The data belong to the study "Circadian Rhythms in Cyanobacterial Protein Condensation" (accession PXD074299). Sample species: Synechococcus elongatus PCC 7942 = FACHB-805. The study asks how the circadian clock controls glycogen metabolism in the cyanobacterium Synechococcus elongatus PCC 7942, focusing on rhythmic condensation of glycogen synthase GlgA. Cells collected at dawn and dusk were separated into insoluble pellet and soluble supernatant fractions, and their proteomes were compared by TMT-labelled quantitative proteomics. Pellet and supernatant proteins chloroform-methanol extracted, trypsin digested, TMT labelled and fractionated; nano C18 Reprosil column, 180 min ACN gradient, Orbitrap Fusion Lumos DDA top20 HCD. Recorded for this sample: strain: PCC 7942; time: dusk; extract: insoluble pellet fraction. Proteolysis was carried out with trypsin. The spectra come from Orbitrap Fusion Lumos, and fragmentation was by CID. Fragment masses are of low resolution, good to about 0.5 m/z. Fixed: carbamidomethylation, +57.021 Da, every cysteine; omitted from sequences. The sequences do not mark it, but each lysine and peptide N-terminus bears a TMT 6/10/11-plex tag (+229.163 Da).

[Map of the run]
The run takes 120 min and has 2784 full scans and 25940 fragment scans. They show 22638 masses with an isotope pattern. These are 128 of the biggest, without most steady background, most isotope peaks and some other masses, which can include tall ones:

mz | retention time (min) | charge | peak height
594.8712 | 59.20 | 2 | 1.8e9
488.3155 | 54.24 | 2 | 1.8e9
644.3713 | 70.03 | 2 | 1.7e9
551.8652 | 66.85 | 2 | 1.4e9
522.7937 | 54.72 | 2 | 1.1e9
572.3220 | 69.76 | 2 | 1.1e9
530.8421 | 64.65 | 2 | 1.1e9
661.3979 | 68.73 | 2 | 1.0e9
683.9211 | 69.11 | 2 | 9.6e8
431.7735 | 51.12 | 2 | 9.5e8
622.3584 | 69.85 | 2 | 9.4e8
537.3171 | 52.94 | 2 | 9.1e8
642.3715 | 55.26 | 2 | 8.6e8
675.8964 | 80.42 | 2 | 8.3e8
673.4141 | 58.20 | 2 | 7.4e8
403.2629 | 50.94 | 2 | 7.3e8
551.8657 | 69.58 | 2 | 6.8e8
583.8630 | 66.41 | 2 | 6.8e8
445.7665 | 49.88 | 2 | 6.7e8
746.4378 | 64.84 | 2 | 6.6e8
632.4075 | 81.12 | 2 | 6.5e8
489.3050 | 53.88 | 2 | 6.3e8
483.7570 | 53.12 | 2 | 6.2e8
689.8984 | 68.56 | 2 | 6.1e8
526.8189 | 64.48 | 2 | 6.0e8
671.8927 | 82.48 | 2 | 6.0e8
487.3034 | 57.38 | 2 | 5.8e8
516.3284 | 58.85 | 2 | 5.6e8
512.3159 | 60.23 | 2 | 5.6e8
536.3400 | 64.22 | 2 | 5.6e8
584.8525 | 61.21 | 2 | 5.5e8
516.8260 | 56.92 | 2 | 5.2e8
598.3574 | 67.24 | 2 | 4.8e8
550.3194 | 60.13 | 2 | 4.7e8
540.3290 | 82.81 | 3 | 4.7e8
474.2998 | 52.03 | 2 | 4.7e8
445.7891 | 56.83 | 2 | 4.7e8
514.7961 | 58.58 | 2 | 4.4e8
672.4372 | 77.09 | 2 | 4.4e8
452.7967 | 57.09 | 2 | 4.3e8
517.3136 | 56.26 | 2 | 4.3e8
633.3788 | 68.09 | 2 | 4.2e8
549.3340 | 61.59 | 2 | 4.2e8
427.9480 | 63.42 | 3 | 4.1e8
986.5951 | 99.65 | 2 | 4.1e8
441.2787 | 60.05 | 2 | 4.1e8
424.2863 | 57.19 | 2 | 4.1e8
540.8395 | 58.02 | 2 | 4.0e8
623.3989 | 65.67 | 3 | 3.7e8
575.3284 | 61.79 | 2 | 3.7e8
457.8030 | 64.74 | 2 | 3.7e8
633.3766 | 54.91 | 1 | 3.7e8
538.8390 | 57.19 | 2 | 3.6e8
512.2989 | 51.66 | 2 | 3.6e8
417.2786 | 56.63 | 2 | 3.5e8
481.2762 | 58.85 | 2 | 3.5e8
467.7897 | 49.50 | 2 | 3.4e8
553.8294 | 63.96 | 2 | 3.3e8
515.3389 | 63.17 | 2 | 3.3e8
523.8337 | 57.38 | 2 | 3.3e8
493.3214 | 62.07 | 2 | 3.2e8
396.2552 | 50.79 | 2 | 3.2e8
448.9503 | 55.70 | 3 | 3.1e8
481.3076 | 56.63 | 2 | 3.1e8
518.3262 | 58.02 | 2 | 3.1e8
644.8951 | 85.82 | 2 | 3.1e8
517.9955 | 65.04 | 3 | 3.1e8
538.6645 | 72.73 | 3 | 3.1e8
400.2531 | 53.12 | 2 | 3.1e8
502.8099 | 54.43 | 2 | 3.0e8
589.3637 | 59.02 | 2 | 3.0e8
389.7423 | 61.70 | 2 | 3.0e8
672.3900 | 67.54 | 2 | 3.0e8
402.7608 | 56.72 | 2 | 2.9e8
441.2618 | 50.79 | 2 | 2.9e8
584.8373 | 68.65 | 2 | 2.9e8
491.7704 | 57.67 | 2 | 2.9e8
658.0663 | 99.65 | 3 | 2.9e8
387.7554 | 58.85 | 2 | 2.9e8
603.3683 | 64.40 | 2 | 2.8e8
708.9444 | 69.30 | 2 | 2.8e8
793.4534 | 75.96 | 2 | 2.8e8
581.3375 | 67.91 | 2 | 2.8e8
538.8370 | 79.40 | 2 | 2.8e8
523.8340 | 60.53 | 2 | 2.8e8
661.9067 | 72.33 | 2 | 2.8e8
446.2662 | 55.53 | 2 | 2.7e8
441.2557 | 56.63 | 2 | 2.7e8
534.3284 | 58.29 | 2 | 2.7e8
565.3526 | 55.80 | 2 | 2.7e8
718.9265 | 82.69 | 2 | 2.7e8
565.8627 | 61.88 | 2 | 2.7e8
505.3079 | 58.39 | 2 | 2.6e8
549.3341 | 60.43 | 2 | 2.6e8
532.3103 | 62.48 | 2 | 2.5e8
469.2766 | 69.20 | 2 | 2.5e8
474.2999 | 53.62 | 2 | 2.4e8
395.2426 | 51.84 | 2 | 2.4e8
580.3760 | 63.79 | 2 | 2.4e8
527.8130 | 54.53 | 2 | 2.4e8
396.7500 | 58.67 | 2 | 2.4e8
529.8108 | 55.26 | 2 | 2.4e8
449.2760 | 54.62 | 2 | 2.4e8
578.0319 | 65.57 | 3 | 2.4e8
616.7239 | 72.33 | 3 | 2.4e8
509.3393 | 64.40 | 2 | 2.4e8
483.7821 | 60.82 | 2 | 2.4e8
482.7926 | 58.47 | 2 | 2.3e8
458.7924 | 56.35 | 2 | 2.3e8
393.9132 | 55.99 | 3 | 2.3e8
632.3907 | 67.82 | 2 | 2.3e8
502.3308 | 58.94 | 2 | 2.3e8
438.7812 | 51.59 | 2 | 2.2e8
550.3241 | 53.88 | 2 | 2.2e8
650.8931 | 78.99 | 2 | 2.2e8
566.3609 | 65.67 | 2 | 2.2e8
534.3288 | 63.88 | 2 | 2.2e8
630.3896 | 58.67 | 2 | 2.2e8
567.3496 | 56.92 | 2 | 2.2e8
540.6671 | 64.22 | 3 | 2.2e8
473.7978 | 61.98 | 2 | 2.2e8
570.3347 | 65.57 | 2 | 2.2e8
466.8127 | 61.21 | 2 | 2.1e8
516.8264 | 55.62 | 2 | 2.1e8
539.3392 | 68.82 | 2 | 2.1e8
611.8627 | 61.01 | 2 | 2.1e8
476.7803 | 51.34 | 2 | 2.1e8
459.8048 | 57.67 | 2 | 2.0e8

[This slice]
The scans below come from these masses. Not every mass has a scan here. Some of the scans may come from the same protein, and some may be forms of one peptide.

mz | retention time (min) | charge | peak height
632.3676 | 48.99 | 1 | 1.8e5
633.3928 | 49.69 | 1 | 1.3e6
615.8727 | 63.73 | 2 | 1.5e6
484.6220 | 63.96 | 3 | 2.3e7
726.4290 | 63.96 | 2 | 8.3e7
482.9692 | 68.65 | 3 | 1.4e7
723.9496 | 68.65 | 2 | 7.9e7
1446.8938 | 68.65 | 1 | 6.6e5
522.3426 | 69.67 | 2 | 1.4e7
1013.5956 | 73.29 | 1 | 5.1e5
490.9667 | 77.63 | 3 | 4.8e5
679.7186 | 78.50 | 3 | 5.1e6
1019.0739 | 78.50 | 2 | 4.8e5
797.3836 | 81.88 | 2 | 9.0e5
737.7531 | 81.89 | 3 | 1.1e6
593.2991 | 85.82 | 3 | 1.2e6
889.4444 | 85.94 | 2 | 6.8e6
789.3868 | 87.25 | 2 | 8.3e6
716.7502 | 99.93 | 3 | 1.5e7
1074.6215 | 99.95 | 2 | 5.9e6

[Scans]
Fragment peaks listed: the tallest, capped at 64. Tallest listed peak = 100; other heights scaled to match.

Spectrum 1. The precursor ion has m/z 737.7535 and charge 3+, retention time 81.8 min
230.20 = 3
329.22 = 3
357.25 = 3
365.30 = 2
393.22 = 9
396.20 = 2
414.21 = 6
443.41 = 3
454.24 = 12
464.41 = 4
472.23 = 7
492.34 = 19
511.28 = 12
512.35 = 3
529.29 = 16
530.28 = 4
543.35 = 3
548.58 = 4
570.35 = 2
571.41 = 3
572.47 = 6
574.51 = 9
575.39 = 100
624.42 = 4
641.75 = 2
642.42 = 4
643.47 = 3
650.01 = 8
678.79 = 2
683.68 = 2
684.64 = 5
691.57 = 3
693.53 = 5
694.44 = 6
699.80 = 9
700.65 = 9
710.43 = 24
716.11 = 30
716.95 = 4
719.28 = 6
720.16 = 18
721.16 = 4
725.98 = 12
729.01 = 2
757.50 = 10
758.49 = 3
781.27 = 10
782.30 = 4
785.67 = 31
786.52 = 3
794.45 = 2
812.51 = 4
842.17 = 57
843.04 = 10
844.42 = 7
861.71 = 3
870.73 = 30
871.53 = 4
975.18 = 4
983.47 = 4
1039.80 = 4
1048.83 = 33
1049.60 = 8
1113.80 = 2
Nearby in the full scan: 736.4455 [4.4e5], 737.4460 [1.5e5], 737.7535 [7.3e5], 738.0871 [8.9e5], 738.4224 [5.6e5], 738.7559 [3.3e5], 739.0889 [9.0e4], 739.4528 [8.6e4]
Identified fragments: 472.23 (y5), 529.29 (y6 +G), 642.42 (y7 +I), 812.51 (y9 +GI), 543.35 (b3 +LTV), 757.50 (b5 +TI), 844.42 (b6 +S), 1113.80 (b9 +PTA), 650.01 (b12++ +GGA), 729.01 (b14++ +TG), 785.67 (b15++ +I), 842.17 (b16++ +I), 870.73 (b17++ +G), 1048.83 (b21++), 357.25 (y4-H2O), 454.24 (y5-H2O), 511.28 (y6-H2O), 624.42 (y7-H2O), 794.45 (y9-H2O), 720.16 (b14-H2O++), 512.35 (y6-H2O iso1), 530.28 (y6 iso1), 758.49 (b5 iso1)
Rank 1: LTVTISPTAGGATGIIGPTGTP
How sure: 90%
Alternatives: none

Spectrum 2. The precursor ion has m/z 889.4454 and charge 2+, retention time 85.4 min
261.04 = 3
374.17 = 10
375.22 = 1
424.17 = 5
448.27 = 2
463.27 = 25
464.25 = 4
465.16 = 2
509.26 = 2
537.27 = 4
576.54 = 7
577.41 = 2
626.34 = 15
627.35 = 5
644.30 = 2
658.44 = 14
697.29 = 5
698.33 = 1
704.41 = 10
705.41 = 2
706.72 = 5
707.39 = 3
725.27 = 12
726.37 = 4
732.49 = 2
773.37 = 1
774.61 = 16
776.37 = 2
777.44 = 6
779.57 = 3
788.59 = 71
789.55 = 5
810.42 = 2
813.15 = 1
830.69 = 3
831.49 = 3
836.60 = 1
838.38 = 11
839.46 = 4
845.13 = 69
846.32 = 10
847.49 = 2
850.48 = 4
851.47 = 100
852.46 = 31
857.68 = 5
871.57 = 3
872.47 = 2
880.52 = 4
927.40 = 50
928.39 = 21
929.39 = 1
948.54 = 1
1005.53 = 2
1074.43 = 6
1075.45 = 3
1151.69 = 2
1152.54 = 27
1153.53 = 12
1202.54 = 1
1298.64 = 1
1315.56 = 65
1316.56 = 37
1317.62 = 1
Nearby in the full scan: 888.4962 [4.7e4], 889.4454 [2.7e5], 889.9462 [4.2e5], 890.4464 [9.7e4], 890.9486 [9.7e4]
Identified fragments: 463.27 (y4), 626.34 (y5 +Y), 927.40 (y8 +PGM(ox)), 1074.43 (y9 +F), 448.27 (b2 +AF), 704.41 (b4 +QQ), 851.47 (b5 +F), 948.54 (b6 +P), 1005.53 (b7 +G), 1152.54 (b8 +M(ox)), 1315.56 (b9 +Y), 1298.64 (b9-NH3), 880.52 (precursor-H2O++), 464.25 (y4 iso1), 627.35 (y5 iso1), 705.41 (b4 iso1), 852.46 (b5 iso1), 928.39 (y8 iso1), 1075.45 (y9 iso1), 1153.53 (b8 iso1), 1316.56 (b9 iso1)
Rank 1: AFQQFPGM(ox)YPYLA
How sure: 98%
Alternatives: none

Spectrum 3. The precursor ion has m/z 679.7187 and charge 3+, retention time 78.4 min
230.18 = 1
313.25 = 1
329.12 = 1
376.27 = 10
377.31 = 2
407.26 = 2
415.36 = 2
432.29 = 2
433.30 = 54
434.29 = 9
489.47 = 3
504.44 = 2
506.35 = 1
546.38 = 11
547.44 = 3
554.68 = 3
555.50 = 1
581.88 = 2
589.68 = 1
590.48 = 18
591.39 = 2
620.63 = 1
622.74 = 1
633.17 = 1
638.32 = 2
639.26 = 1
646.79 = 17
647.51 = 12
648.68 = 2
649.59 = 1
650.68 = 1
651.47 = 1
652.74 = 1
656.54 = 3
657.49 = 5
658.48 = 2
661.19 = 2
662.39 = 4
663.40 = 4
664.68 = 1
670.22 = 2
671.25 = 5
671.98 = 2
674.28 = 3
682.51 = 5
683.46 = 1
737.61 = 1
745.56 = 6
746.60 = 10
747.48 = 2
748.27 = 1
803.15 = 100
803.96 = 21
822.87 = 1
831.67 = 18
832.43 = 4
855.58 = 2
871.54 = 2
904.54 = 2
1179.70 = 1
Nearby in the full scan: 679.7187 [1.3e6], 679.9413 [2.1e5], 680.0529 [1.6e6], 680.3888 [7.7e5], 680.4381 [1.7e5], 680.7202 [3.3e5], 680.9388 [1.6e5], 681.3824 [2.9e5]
Identified fragments: 376.27 (y1 +K), 433.30 (y2 +G), 546.38 (y3 +L), 745.56 (y5 +AQ), 432.29 (b2 +TT), 554.68 (b9++), 590.48 (b10++ +A), 646.79 (b11++ +L), 682.51 (b12++ +A), 746.60 (b13++ +Q), 803.15 (b14++ +L), 831.67 (b15++ +G), 657.49 (y4-NH3), 377.31 (y1 iso1), 434.29 (y2 iso1), 547.44 (y3 iso1), 658.48 (y4-NH3 iso1)
Rank 1: TTSSANLGM(ox)ALAQLGK
How sure: 99%
Alternatives: none

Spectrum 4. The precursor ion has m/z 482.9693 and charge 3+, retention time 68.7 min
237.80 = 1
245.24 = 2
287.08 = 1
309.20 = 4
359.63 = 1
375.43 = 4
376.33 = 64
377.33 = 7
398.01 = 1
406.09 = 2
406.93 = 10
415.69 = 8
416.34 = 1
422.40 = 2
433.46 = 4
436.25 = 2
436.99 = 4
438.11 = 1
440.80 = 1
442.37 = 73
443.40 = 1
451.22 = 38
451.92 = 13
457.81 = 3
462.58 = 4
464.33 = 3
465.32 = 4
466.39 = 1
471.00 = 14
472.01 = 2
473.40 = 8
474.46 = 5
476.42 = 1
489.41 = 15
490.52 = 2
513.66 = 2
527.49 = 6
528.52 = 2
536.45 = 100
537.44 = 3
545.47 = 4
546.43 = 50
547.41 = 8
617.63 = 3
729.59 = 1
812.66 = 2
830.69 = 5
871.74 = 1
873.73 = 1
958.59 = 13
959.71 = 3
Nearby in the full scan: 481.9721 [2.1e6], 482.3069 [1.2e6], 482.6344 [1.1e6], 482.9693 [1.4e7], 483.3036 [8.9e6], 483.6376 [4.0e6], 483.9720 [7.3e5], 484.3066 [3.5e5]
Identified fragments: 376.33 (y1 +K), 489.41 (y2 +L), 546.43 (y3 +G), 309.20 (y4++ +A), 442.37 (b2 +LV), 415.69 (b6++), 451.22 (b7++ +A), 958.59 (b8 +G), 536.45 (b9++ +L), 406.93 (b6-H2O++), 471.00 (b8-H2O++), 527.49 (b9-H2O++), 377.33 (y1 iso1), 443.40 (b2 iso1), 490.52 (y2 iso1), 547.41 (y3 iso1), 959.71 (b8 iso1)
Rank 1: LVADTTAGLK
How sure: 99%
Alternatives: none

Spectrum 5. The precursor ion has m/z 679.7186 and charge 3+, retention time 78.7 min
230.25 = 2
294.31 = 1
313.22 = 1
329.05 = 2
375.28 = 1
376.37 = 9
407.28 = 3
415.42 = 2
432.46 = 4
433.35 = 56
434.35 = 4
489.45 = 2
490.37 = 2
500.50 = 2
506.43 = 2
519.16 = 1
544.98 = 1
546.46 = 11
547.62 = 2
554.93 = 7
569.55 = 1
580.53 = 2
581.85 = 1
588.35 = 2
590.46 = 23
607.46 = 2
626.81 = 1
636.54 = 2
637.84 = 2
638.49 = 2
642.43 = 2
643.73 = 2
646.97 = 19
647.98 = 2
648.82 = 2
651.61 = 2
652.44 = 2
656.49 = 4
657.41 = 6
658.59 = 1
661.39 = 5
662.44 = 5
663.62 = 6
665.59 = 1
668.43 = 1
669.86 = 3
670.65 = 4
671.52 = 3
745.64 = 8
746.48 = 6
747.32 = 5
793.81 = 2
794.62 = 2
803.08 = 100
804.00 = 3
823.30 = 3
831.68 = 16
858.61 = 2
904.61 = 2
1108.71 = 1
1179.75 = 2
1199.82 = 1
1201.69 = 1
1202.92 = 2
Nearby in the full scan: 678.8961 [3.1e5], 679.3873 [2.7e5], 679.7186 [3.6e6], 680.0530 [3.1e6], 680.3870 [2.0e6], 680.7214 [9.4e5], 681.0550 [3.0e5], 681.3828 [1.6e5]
The same precursor as scan 3 and at about the same time. Shared peaks include that scan's b10++, b11++, b14++, b15++, y1, y2, y3 and y5.
Identified fragments: 376.37 (y1 +K), 433.35 (y2 +G), 546.46 (y3 +L), 745.64 (y5 +AQ), 432.46 (b2 +TT), 904.61 (b7), 554.93 (b9++ +GM(ox)), 1179.75 (b10 +A), 590.46 (b10++), 646.97 (b11++ +L), 803.08 (b14++ +AQL), 831.68 (b15++ +G), 656.49 (y4-H2O), 657.41 (y4-NH3), 434.35 (y2 iso1), 547.62 (y3 iso1), 658.59 (y4-NH3 iso1)
Rank 1: TTSSANLGM(ox)ALAQLGK
How sure: 99%
Alternatives: none

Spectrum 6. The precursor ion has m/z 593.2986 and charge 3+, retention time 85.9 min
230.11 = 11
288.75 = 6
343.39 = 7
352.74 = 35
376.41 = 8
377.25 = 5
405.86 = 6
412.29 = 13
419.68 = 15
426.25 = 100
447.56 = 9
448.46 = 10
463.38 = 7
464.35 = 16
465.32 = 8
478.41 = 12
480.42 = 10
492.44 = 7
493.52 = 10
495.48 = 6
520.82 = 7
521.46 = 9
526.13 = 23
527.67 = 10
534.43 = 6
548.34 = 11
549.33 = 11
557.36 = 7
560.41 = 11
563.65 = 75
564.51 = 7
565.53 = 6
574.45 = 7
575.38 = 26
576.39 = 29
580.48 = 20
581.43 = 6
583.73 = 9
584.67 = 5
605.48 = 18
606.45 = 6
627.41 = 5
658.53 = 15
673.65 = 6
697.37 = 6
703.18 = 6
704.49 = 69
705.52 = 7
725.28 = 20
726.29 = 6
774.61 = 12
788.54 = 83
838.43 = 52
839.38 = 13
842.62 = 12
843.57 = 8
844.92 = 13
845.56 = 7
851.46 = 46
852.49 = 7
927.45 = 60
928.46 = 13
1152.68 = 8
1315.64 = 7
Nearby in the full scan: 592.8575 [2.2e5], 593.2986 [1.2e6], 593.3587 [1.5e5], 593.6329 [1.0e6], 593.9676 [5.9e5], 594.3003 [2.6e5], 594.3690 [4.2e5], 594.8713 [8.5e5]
Same neutral mass as scan 2, at another charge and at about the same time. A modification may sit on another residue here, which would move the fragments between the two sites. Shared peaks include that scan's b2, b4, b5, b8, b9, y4 and y8.
Identified fragments: 463.38 (y4), 927.45 (y8), 448.46 (b2 +AF), 576.39 (b3 +Q), 704.49 (b4 +Q), 352.74 (b4++), 851.46 (b5 +F), 426.25 (b5++), 1152.68 (b8 +P(ox)GM), 1315.64 (b9 +Y), 658.53 (b9++), 788.54 (b11++ +PY), 844.92 (b12++ +L), 548.34 (a3), 705.52 (b4 iso1), 852.49 (b5 iso1), 928.46 (y8 iso1)
Rank 1: AFQQFP(ox)GMYPYLA
How sure: 70%
Alternatives: AFQQFPGM(ox)YPYLA 25%
The doubt is over which residue is modified.

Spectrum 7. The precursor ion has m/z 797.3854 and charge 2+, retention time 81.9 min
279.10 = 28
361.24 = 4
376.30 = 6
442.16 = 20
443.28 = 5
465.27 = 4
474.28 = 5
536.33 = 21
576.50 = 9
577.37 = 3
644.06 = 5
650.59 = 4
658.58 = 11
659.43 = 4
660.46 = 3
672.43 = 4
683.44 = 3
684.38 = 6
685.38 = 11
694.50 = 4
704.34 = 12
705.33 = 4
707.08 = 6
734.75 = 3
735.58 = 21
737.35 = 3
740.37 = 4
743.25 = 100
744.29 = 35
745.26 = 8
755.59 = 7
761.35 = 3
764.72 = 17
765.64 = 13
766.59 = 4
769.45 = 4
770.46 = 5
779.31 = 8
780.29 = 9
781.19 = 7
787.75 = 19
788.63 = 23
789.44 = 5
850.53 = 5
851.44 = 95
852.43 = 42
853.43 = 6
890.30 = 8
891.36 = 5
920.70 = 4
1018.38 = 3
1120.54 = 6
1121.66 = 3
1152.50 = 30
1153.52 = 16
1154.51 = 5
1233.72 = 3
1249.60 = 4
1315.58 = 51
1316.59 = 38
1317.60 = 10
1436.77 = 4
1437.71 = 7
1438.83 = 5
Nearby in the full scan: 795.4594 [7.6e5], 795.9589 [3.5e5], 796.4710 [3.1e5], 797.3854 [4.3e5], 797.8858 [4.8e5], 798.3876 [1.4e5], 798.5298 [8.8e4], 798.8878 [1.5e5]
Compared with scan 2, this peptide measures about 184.12 Da lighter. Shared peaks include scan 2's b4, b5, b8 and b9. Moved by the same mass: scan 2's y4 to 279.10 (y2 here), y5 to 442.16 (y3 here), y8 to 743.25 (y6 here), y9 to 890.30 (y7 here).
Identified fragments: 279.10 (y2 +PY), 442.16 (y3 +Y), 743.25 (y6 +P(ox)GM), 890.30 (y7 +F), 1018.38 (y8 +Q), 704.34 (b4), 851.44 (b5 +F), 1152.50 (b8 +P(ox)GM), 1315.58 (b9 +Y), 788.63 (precursor-H2O++), 443.28 (y3 iso1), 705.33 (b4 iso1), 744.29 (y6 iso1), 852.43 (b5 iso1), 891.36 (y7 iso1), 1153.52 (b8 iso1), 1316.59 (b9 iso1)
Rank 1: AFQQFP(ox)GMYPY
How sure: 70%
Alternatives: AFQQFPGM(ox)YPY 25%
The doubt is over which residue is modified.

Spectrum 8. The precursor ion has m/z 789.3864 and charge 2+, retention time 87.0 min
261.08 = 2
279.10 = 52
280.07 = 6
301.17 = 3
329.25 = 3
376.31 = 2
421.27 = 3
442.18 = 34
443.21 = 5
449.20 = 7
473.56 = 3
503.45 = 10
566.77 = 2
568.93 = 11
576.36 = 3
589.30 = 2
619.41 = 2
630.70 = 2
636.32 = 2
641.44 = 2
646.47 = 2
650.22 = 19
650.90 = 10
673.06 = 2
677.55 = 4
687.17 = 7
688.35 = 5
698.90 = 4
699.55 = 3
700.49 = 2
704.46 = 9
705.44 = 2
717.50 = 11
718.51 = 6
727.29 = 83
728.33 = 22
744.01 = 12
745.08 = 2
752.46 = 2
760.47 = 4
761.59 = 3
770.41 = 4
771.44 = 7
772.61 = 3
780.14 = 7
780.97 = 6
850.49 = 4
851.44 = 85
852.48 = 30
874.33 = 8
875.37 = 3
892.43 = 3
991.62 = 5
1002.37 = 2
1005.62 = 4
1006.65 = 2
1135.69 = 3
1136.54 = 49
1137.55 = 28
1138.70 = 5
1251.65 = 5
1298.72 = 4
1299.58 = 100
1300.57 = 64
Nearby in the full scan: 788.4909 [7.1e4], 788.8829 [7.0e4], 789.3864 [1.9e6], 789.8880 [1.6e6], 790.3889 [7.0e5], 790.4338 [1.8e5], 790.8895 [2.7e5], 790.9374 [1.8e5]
Compared with scan 2, this peptide measures about 200.12 Da lighter. The peaks in common include that scan's b4, b5 and b7. Shifted by that mass: scan 2's y8 to 727.29 (y6 here), y9 to 874.33 (y7 here).
Identified fragments: 279.10 (y2 +PY), 442.18 (y3 +Y), 727.29 (y6 +PGM), 874.33 (y7 +F), 1002.37 (y8 +Q), 301.17 (b1 +A), 576.36 (b3 +FQ), 704.46 (b4 +Q), 851.44 (b5 +F), 1005.62 (b7 +PG), 1136.54 (b8 +M), 1299.58 (b9 +Y), 261.08 (y2-H2O), 443.21 (y3 iso1), 705.44 (b4 iso1), 728.33 (y6 iso1), 852.48 (b5 iso1), 875.37 (y7 iso1), 1006.65 (b7 iso1), 1137.55 (b8 iso1), 1300.57 (b9 iso1)
Rank 1: AFQQFPGMYPY
How sure: 99%
Alternatives: none

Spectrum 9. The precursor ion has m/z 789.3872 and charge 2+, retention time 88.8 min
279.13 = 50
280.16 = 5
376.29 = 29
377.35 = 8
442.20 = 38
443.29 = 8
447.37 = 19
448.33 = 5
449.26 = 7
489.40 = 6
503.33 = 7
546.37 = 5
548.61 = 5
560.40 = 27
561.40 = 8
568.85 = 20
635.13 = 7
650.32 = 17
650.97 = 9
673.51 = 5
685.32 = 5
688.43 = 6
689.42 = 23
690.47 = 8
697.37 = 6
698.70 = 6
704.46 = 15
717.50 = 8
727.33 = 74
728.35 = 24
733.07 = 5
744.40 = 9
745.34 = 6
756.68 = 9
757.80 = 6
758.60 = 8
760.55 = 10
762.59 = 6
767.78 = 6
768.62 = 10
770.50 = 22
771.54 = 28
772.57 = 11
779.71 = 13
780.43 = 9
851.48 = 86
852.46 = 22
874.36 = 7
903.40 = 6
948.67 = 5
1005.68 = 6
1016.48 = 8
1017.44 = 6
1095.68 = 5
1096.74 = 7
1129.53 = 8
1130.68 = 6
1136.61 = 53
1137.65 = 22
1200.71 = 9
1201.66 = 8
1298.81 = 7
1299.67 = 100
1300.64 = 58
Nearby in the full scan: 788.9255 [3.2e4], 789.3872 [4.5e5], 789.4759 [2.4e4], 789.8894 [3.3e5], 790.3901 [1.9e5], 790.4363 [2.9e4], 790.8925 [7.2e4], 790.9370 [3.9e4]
Same precursor as scan 8, but 2 min later. Recurring here: that scan's b5, b7, b8, b9, y2, y3, y6 and y7.
Identified fragments: 279.13 (y2 +PY), 442.20 (y3 +Y), 727.33 (y6 +PGM), 874.36 (y7 +F), 448.33 (b2 +AF), 704.46 (b4 +QQ), 851.48 (b5 +F), 948.67 (b6 +P), 1005.68 (b7 +G), 1136.61 (b8 +M), 1299.67 (b9 +Y), 780.43 (precursor-H2O++), 443.29 (y3 iso1), 728.35 (y6 iso1), 852.46 (b5 iso1), 1137.65 (b8 iso1), 1300.64 (b9 iso1)
Rank 1: AFQQFPGMYPY
How sure: 99%
Alternatives: none

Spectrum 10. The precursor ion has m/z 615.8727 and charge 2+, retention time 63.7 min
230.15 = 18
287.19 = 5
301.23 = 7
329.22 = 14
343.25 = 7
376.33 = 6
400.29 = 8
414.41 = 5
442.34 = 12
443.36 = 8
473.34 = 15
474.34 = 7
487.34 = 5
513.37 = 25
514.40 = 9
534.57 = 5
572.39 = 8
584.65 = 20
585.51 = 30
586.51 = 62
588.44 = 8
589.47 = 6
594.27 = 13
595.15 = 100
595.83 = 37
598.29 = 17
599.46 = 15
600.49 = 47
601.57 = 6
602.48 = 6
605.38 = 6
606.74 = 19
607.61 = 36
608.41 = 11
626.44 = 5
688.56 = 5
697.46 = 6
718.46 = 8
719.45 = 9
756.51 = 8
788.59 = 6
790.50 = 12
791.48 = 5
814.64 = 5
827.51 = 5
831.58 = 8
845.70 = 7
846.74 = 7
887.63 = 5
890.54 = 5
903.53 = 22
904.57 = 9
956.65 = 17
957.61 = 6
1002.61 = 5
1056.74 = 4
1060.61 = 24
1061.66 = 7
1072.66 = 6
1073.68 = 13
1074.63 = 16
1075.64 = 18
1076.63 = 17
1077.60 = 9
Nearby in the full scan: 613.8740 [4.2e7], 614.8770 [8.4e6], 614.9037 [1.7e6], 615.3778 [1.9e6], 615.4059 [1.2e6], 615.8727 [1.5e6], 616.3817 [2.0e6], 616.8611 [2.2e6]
Identified fragments: 605.38 (y7), 718.46 (y8 +L), 831.58 (y9 +I), 287.19 (b1 +G), 400.29 (b2 +I), 513.37 (b3 +I), 626.44 (b4 +L), 697.46 (b5 +A), 1056.74 (b10), 606.74 (precursor-H2O++), 514.40 (b3 iso1)
Rank 1: GIILAGGSGTR
How sure: 70%
Alternatives: none of these 30%

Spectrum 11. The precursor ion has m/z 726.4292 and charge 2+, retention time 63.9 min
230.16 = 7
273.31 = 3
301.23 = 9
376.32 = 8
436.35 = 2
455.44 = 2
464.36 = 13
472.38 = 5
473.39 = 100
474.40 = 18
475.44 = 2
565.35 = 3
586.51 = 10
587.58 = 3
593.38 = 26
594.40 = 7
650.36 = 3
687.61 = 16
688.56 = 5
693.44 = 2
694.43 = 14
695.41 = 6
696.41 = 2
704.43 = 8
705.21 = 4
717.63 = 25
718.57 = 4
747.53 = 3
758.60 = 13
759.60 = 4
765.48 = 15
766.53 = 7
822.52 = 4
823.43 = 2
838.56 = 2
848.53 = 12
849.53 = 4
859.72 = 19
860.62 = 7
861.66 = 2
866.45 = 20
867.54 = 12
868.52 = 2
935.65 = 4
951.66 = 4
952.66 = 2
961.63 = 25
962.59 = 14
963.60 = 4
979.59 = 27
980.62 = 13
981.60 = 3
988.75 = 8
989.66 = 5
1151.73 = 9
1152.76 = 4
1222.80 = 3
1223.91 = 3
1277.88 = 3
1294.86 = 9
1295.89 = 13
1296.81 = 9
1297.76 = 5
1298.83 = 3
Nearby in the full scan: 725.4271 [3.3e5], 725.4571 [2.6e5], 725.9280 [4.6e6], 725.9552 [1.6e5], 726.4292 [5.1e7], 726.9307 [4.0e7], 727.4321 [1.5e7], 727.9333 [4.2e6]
Identified fragments: 376.32 (y1 +K), 473.39 (y2 +P), 586.51 (y3 +L), 687.61 (y4 +T), 758.60 (y5 +A), 859.72 (y6 +T), 988.75 (y7 +E), 1151.73 (y8 +Y), 301.23 (b1 +A), 464.36 (b2 +Y), 593.38 (b3 +E), 694.43 (b4 +T), 765.48 (b5 +A), 866.45 (b6 +T), 979.59 (b7 +L), 455.44 (y2-H2O), 747.53 (b5-H2O), 848.53 (b6-H2O), 961.63 (b7-H2O), 273.31 (a1), 436.35 (a2), 565.35 (a3), 838.56 (a6), 951.66 (a7), 717.63 (precursor-H2O++), 474.40 (y2 iso1), 587.58 (y3 iso1), 594.40 (b3 iso1), 688.56 (y4 iso1), 695.41 (b4 iso1), 759.60 (y5 iso1), 766.53 (b5 iso1), 860.62 (y6 iso1), 867.54 (b6 iso1), 962.59 (b7-H2O iso1), 980.62 (b7 iso1), 989.66 (y7 iso1), 1152.76 (y8 iso1)
Rank 1: AYETATLPK
How sure: 99%
Alternatives: none

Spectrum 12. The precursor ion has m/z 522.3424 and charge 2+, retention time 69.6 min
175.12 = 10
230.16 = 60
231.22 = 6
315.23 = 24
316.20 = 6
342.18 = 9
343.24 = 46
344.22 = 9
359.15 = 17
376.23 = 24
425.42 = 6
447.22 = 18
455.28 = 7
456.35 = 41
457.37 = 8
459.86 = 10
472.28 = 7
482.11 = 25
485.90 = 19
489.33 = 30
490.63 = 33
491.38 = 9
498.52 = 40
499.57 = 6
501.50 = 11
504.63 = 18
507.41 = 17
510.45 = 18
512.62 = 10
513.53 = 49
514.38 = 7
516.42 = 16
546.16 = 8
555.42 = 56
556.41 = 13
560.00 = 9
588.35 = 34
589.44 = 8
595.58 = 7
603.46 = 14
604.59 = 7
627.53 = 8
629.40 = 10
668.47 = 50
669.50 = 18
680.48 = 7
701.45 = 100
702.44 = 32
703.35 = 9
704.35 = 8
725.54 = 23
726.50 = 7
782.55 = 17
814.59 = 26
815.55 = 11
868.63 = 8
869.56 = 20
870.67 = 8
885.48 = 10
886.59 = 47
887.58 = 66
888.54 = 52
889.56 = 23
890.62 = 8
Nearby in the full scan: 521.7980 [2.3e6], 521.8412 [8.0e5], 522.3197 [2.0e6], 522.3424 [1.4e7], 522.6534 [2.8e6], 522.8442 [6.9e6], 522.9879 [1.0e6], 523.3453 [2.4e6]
Identified fragments: 175.12 (y1 +R), 376.23 (y4 +GGS), 489.33 (y5 +I), 588.35 (y6 +V), 701.45 (y7 +L), 343.24 (b1 +I), 456.35 (b2 +L), 555.42 (b3 +V), 668.47 (b4 +I), 725.54 (b5 +G), 782.55 (b6 +G), 869.56 (b7 +S), 359.15 (y4-NH3), 472.28 (y5-NH3), 315.23 (a1), 513.53 (precursor-H2O++), 457.37 (b2 iso1), 556.41 (b3 iso1), 589.44 (y6 iso1), 669.50 (b4 iso1), 702.44 (y7 iso1), 726.50 (b5 iso1), 870.67 (b7 iso1)
Rank 1: ILVIGGSR
How sure: 99%
Alternatives: none

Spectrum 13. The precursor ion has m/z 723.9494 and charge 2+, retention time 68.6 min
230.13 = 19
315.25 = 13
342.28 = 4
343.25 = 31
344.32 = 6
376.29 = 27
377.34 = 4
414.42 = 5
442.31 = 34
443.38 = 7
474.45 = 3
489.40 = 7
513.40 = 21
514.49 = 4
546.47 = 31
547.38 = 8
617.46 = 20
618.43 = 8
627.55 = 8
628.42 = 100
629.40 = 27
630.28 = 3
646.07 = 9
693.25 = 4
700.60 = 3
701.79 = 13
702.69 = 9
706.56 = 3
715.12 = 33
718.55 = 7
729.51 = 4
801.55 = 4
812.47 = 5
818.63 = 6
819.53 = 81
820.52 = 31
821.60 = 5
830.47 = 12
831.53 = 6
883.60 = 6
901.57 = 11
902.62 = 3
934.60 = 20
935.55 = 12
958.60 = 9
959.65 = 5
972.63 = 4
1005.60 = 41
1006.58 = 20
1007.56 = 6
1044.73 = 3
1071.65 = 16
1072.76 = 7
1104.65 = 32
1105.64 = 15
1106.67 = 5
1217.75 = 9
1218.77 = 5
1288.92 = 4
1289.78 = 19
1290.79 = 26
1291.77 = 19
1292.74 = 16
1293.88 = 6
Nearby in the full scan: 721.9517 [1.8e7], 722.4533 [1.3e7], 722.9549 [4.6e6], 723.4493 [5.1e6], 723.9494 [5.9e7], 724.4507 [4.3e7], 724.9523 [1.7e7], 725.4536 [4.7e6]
Same neutral mass as scan 4, in a different charge state and at about the same time. Recurring here: scan 4's b2, b8, y1, y2 and y3.
Identified fragments: 376.29 (y1 +K), 489.40 (y2 +L), 546.47 (y3 +G), 617.46 (y4 +A), 718.55 (y5 +T), 819.53 (y6 +T), 934.60 (y7 +D), 1005.60 (y8 +A), 1104.65 (y9 +V), 343.25 (b1 +L), 442.31 (b2 +V), 513.40 (b3 +A), 628.42 (b4 +D), 729.51 (b5 +T), 830.47 (b6 +T), 901.57 (b7 +A), 958.60 (b8 +G), 1071.65 (b9 +L), 700.60 (y5-H2O), 801.55 (y6-H2O), 812.47 (b6-H2O), 883.60 (b7-H2O), 315.25 (a1), 414.42 (a2), 715.12 (precursor-H2O++), 377.34 (y1 iso1), 443.38 (b2 iso1), 514.49 (b3 iso1), 547.38 (y3 iso1), 618.43 (y4 iso1), 629.40 (b4 iso1), 820.52 (y6 iso1), 831.53 (b6 iso1), 902.62 (b7 iso1), 935.55 (y7 iso1), 959.65 (b8 iso1), 1006.58 (y8 iso1), 1072.76 (b9 iso1), 1105.64 (y9 iso1)
Rank 1: LVADTTAGLK
How sure: 99%
Alternatives: none

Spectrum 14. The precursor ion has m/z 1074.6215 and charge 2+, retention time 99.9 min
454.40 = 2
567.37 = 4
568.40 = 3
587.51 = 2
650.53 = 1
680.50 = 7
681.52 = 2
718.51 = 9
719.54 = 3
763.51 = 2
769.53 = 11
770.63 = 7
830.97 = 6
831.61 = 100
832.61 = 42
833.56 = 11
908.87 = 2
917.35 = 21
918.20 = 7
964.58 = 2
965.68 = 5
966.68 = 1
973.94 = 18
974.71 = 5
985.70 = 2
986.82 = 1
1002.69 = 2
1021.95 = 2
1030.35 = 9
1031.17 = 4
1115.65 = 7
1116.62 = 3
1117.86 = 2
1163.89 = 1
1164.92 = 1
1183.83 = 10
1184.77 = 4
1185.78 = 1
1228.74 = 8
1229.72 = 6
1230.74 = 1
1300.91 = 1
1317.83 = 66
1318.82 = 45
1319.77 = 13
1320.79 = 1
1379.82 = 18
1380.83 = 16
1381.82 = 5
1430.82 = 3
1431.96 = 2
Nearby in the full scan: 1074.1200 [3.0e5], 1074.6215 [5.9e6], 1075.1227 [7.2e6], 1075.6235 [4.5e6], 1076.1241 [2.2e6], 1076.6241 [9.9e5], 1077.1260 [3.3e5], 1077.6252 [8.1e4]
Identified fragments: 769.53 (y7), 965.68 (y9 +PV), 1317.83 (y13), 1430.82 (y14 +I), 587.51 (b3 +LML), 718.51 (b4 +M), 831.61 (b5 +I), 985.70 (b7 +PG), 1183.83 (b9 +PT), 1379.82 (b11 +PV), 719.54 (b4 iso1), 770.63 (y7 iso1), 832.61 (b5 iso1), 966.68 (y9 iso1), 986.82 (b7 iso1), 1184.77 (b9 iso1), 1318.82 (y13 iso1), 1380.83 (b11 iso1), 1431.96 (y14 iso1)
Rank 1: LMLMIPGPTPVPEQVLLA
How sure: 90%
Alternatives: none

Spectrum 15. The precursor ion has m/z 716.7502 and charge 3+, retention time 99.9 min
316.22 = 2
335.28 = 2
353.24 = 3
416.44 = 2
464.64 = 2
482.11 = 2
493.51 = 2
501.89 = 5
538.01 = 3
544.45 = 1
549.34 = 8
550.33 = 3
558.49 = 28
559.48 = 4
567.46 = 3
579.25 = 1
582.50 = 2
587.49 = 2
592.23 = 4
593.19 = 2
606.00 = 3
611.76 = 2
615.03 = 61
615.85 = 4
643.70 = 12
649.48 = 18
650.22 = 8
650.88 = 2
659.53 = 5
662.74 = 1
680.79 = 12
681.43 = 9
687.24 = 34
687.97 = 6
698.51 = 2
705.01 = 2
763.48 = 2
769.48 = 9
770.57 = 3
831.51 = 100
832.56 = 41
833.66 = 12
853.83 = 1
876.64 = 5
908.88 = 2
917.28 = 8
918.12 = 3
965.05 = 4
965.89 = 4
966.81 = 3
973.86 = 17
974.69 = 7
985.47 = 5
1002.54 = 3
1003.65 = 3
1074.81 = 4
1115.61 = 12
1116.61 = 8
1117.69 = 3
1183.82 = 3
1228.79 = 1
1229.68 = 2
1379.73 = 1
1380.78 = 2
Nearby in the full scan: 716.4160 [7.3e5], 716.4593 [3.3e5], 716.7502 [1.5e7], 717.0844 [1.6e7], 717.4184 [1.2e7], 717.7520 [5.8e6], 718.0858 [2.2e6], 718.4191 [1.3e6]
The same neutral mass as scan 14, in a different charge state and at about the same time. Shared peaks include scan 14's b3, b5, b7, b9, b11 and y7.
Identified fragments: 769.48 (y7), 587.49 (b3 +LML), 831.51 (b5 +MI), 985.47 (b7 +PG), 1183.82 (b9 +PT), 1379.73 (b11 +PV), 917.28 (b15++), 973.86 (b16++ +L), 681.43 (b11-H2O++), 770.57 (y7 iso1), 832.56 (b5 iso1)
Rank 1: LMLMIPGPTPVPEQVLLA
How sure: 85%
Alternatives: none of these 15%

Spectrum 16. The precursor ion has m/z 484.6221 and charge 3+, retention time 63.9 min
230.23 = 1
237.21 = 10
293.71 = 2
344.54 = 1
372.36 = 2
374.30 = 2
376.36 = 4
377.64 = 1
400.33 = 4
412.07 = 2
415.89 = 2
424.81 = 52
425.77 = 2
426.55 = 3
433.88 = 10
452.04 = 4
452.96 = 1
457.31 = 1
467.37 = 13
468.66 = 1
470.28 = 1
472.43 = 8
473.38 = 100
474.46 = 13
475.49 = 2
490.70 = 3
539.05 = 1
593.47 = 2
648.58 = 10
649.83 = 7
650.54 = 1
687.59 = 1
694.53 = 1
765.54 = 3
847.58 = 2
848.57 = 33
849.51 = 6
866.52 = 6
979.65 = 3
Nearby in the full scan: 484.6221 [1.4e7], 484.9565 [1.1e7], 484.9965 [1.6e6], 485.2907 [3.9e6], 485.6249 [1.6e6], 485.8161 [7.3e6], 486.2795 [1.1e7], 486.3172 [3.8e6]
The same neutral mass as scan 11, in a different charge state and at about the same time. Shared peaks include scan 11's b5, b6, b7, y1 and y2.
Identified fragments: 376.36 (y1 +K), 473.38 (y2 +P), 237.21 (y2++), 293.71 (y3++ +L), 765.54 (b5), 866.52 (b6 +T), 433.88 (b6++), 979.65 (b7 +L), 848.57 (b6-H2O), 424.81 (b6-H2O++), 474.46 (y2 iso1), 849.51 (b6-H2O iso1)
Rank 1: AYETATLPK
How sure: 99%
Alternatives: none

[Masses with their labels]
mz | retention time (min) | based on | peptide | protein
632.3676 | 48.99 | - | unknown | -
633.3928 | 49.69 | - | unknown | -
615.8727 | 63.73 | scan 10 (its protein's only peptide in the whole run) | GIILAGGSGTR (uncertain) | Glucose-1-phosphate thymidylyltransferase (Q31LD8), if the peptide is right (rests on one peptide)
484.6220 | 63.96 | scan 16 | AYETATLPK | Serine--glyoxylate transaminase (Q31RU6)
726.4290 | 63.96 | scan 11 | AYETATLPK | Serine--glyoxylate transaminase (Q31RU6)
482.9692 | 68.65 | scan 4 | LVADTTAGLK | Serine--glyoxylate transaminase (Q31RU6)
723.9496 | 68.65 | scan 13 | LVADTTAGLK | Serine--glyoxylate transaminase (Q31RU6)
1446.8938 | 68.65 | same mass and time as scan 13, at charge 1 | LVADTTAGLK | Serine--glyoxylate transaminase (Q31RU6)
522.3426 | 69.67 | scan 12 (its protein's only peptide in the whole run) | ILVIGGSR | UDP-glucose 4-epimerase (Q31M63) (rests on one peptide)
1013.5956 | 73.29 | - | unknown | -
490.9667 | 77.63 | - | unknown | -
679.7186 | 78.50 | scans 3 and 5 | TTSSANLGM(ox)ALAQLGK | Septum site-determining protein MinD (Q31PU3)
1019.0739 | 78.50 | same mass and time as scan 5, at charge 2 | TTSSANLGM(ox)ALAQLGK | Septum site-determining protein MinD (Q31PU3)
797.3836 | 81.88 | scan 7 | AFQQFP(ox)GMYPY (site uncertain) | psbU
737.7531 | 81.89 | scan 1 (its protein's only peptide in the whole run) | LTVTISPTAGGATGIIGPTGTP | Uncharacterized protein (Q31PT5) (rests on one peptide)
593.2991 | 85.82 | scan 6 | AFQQFP(ox)GMYPYLA (site uncertain) | psbU
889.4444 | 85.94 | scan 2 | AFQQFPGM(ox)YPYLA | psbU
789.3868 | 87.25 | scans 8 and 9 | AFQQFPGMYPY | psbU
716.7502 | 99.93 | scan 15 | LMLMIPGPTPVPEQVLLA | Serine--glyoxylate transaminase (Q31RU6)
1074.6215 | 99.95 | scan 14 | LMLMIPGPTPVPEQVLLA | Serine--glyoxylate transaminase (Q31RU6)

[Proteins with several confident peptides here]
- Scans 2, 6, 7, 8 and 9: 2 peptides of Photosystem II extrinsic protein U (psbU, Q31M07). These scans cover residues 67-79 of its 136 residues.
- Scans 4, 11, 13, 14, 15 and 16: 3 peptides of Serine--glyoxylate transaminase (Synpcc7942_0191, Q31RU6). These scans cover residues 5-22, 38-47 and 213-221 of its 382 residues.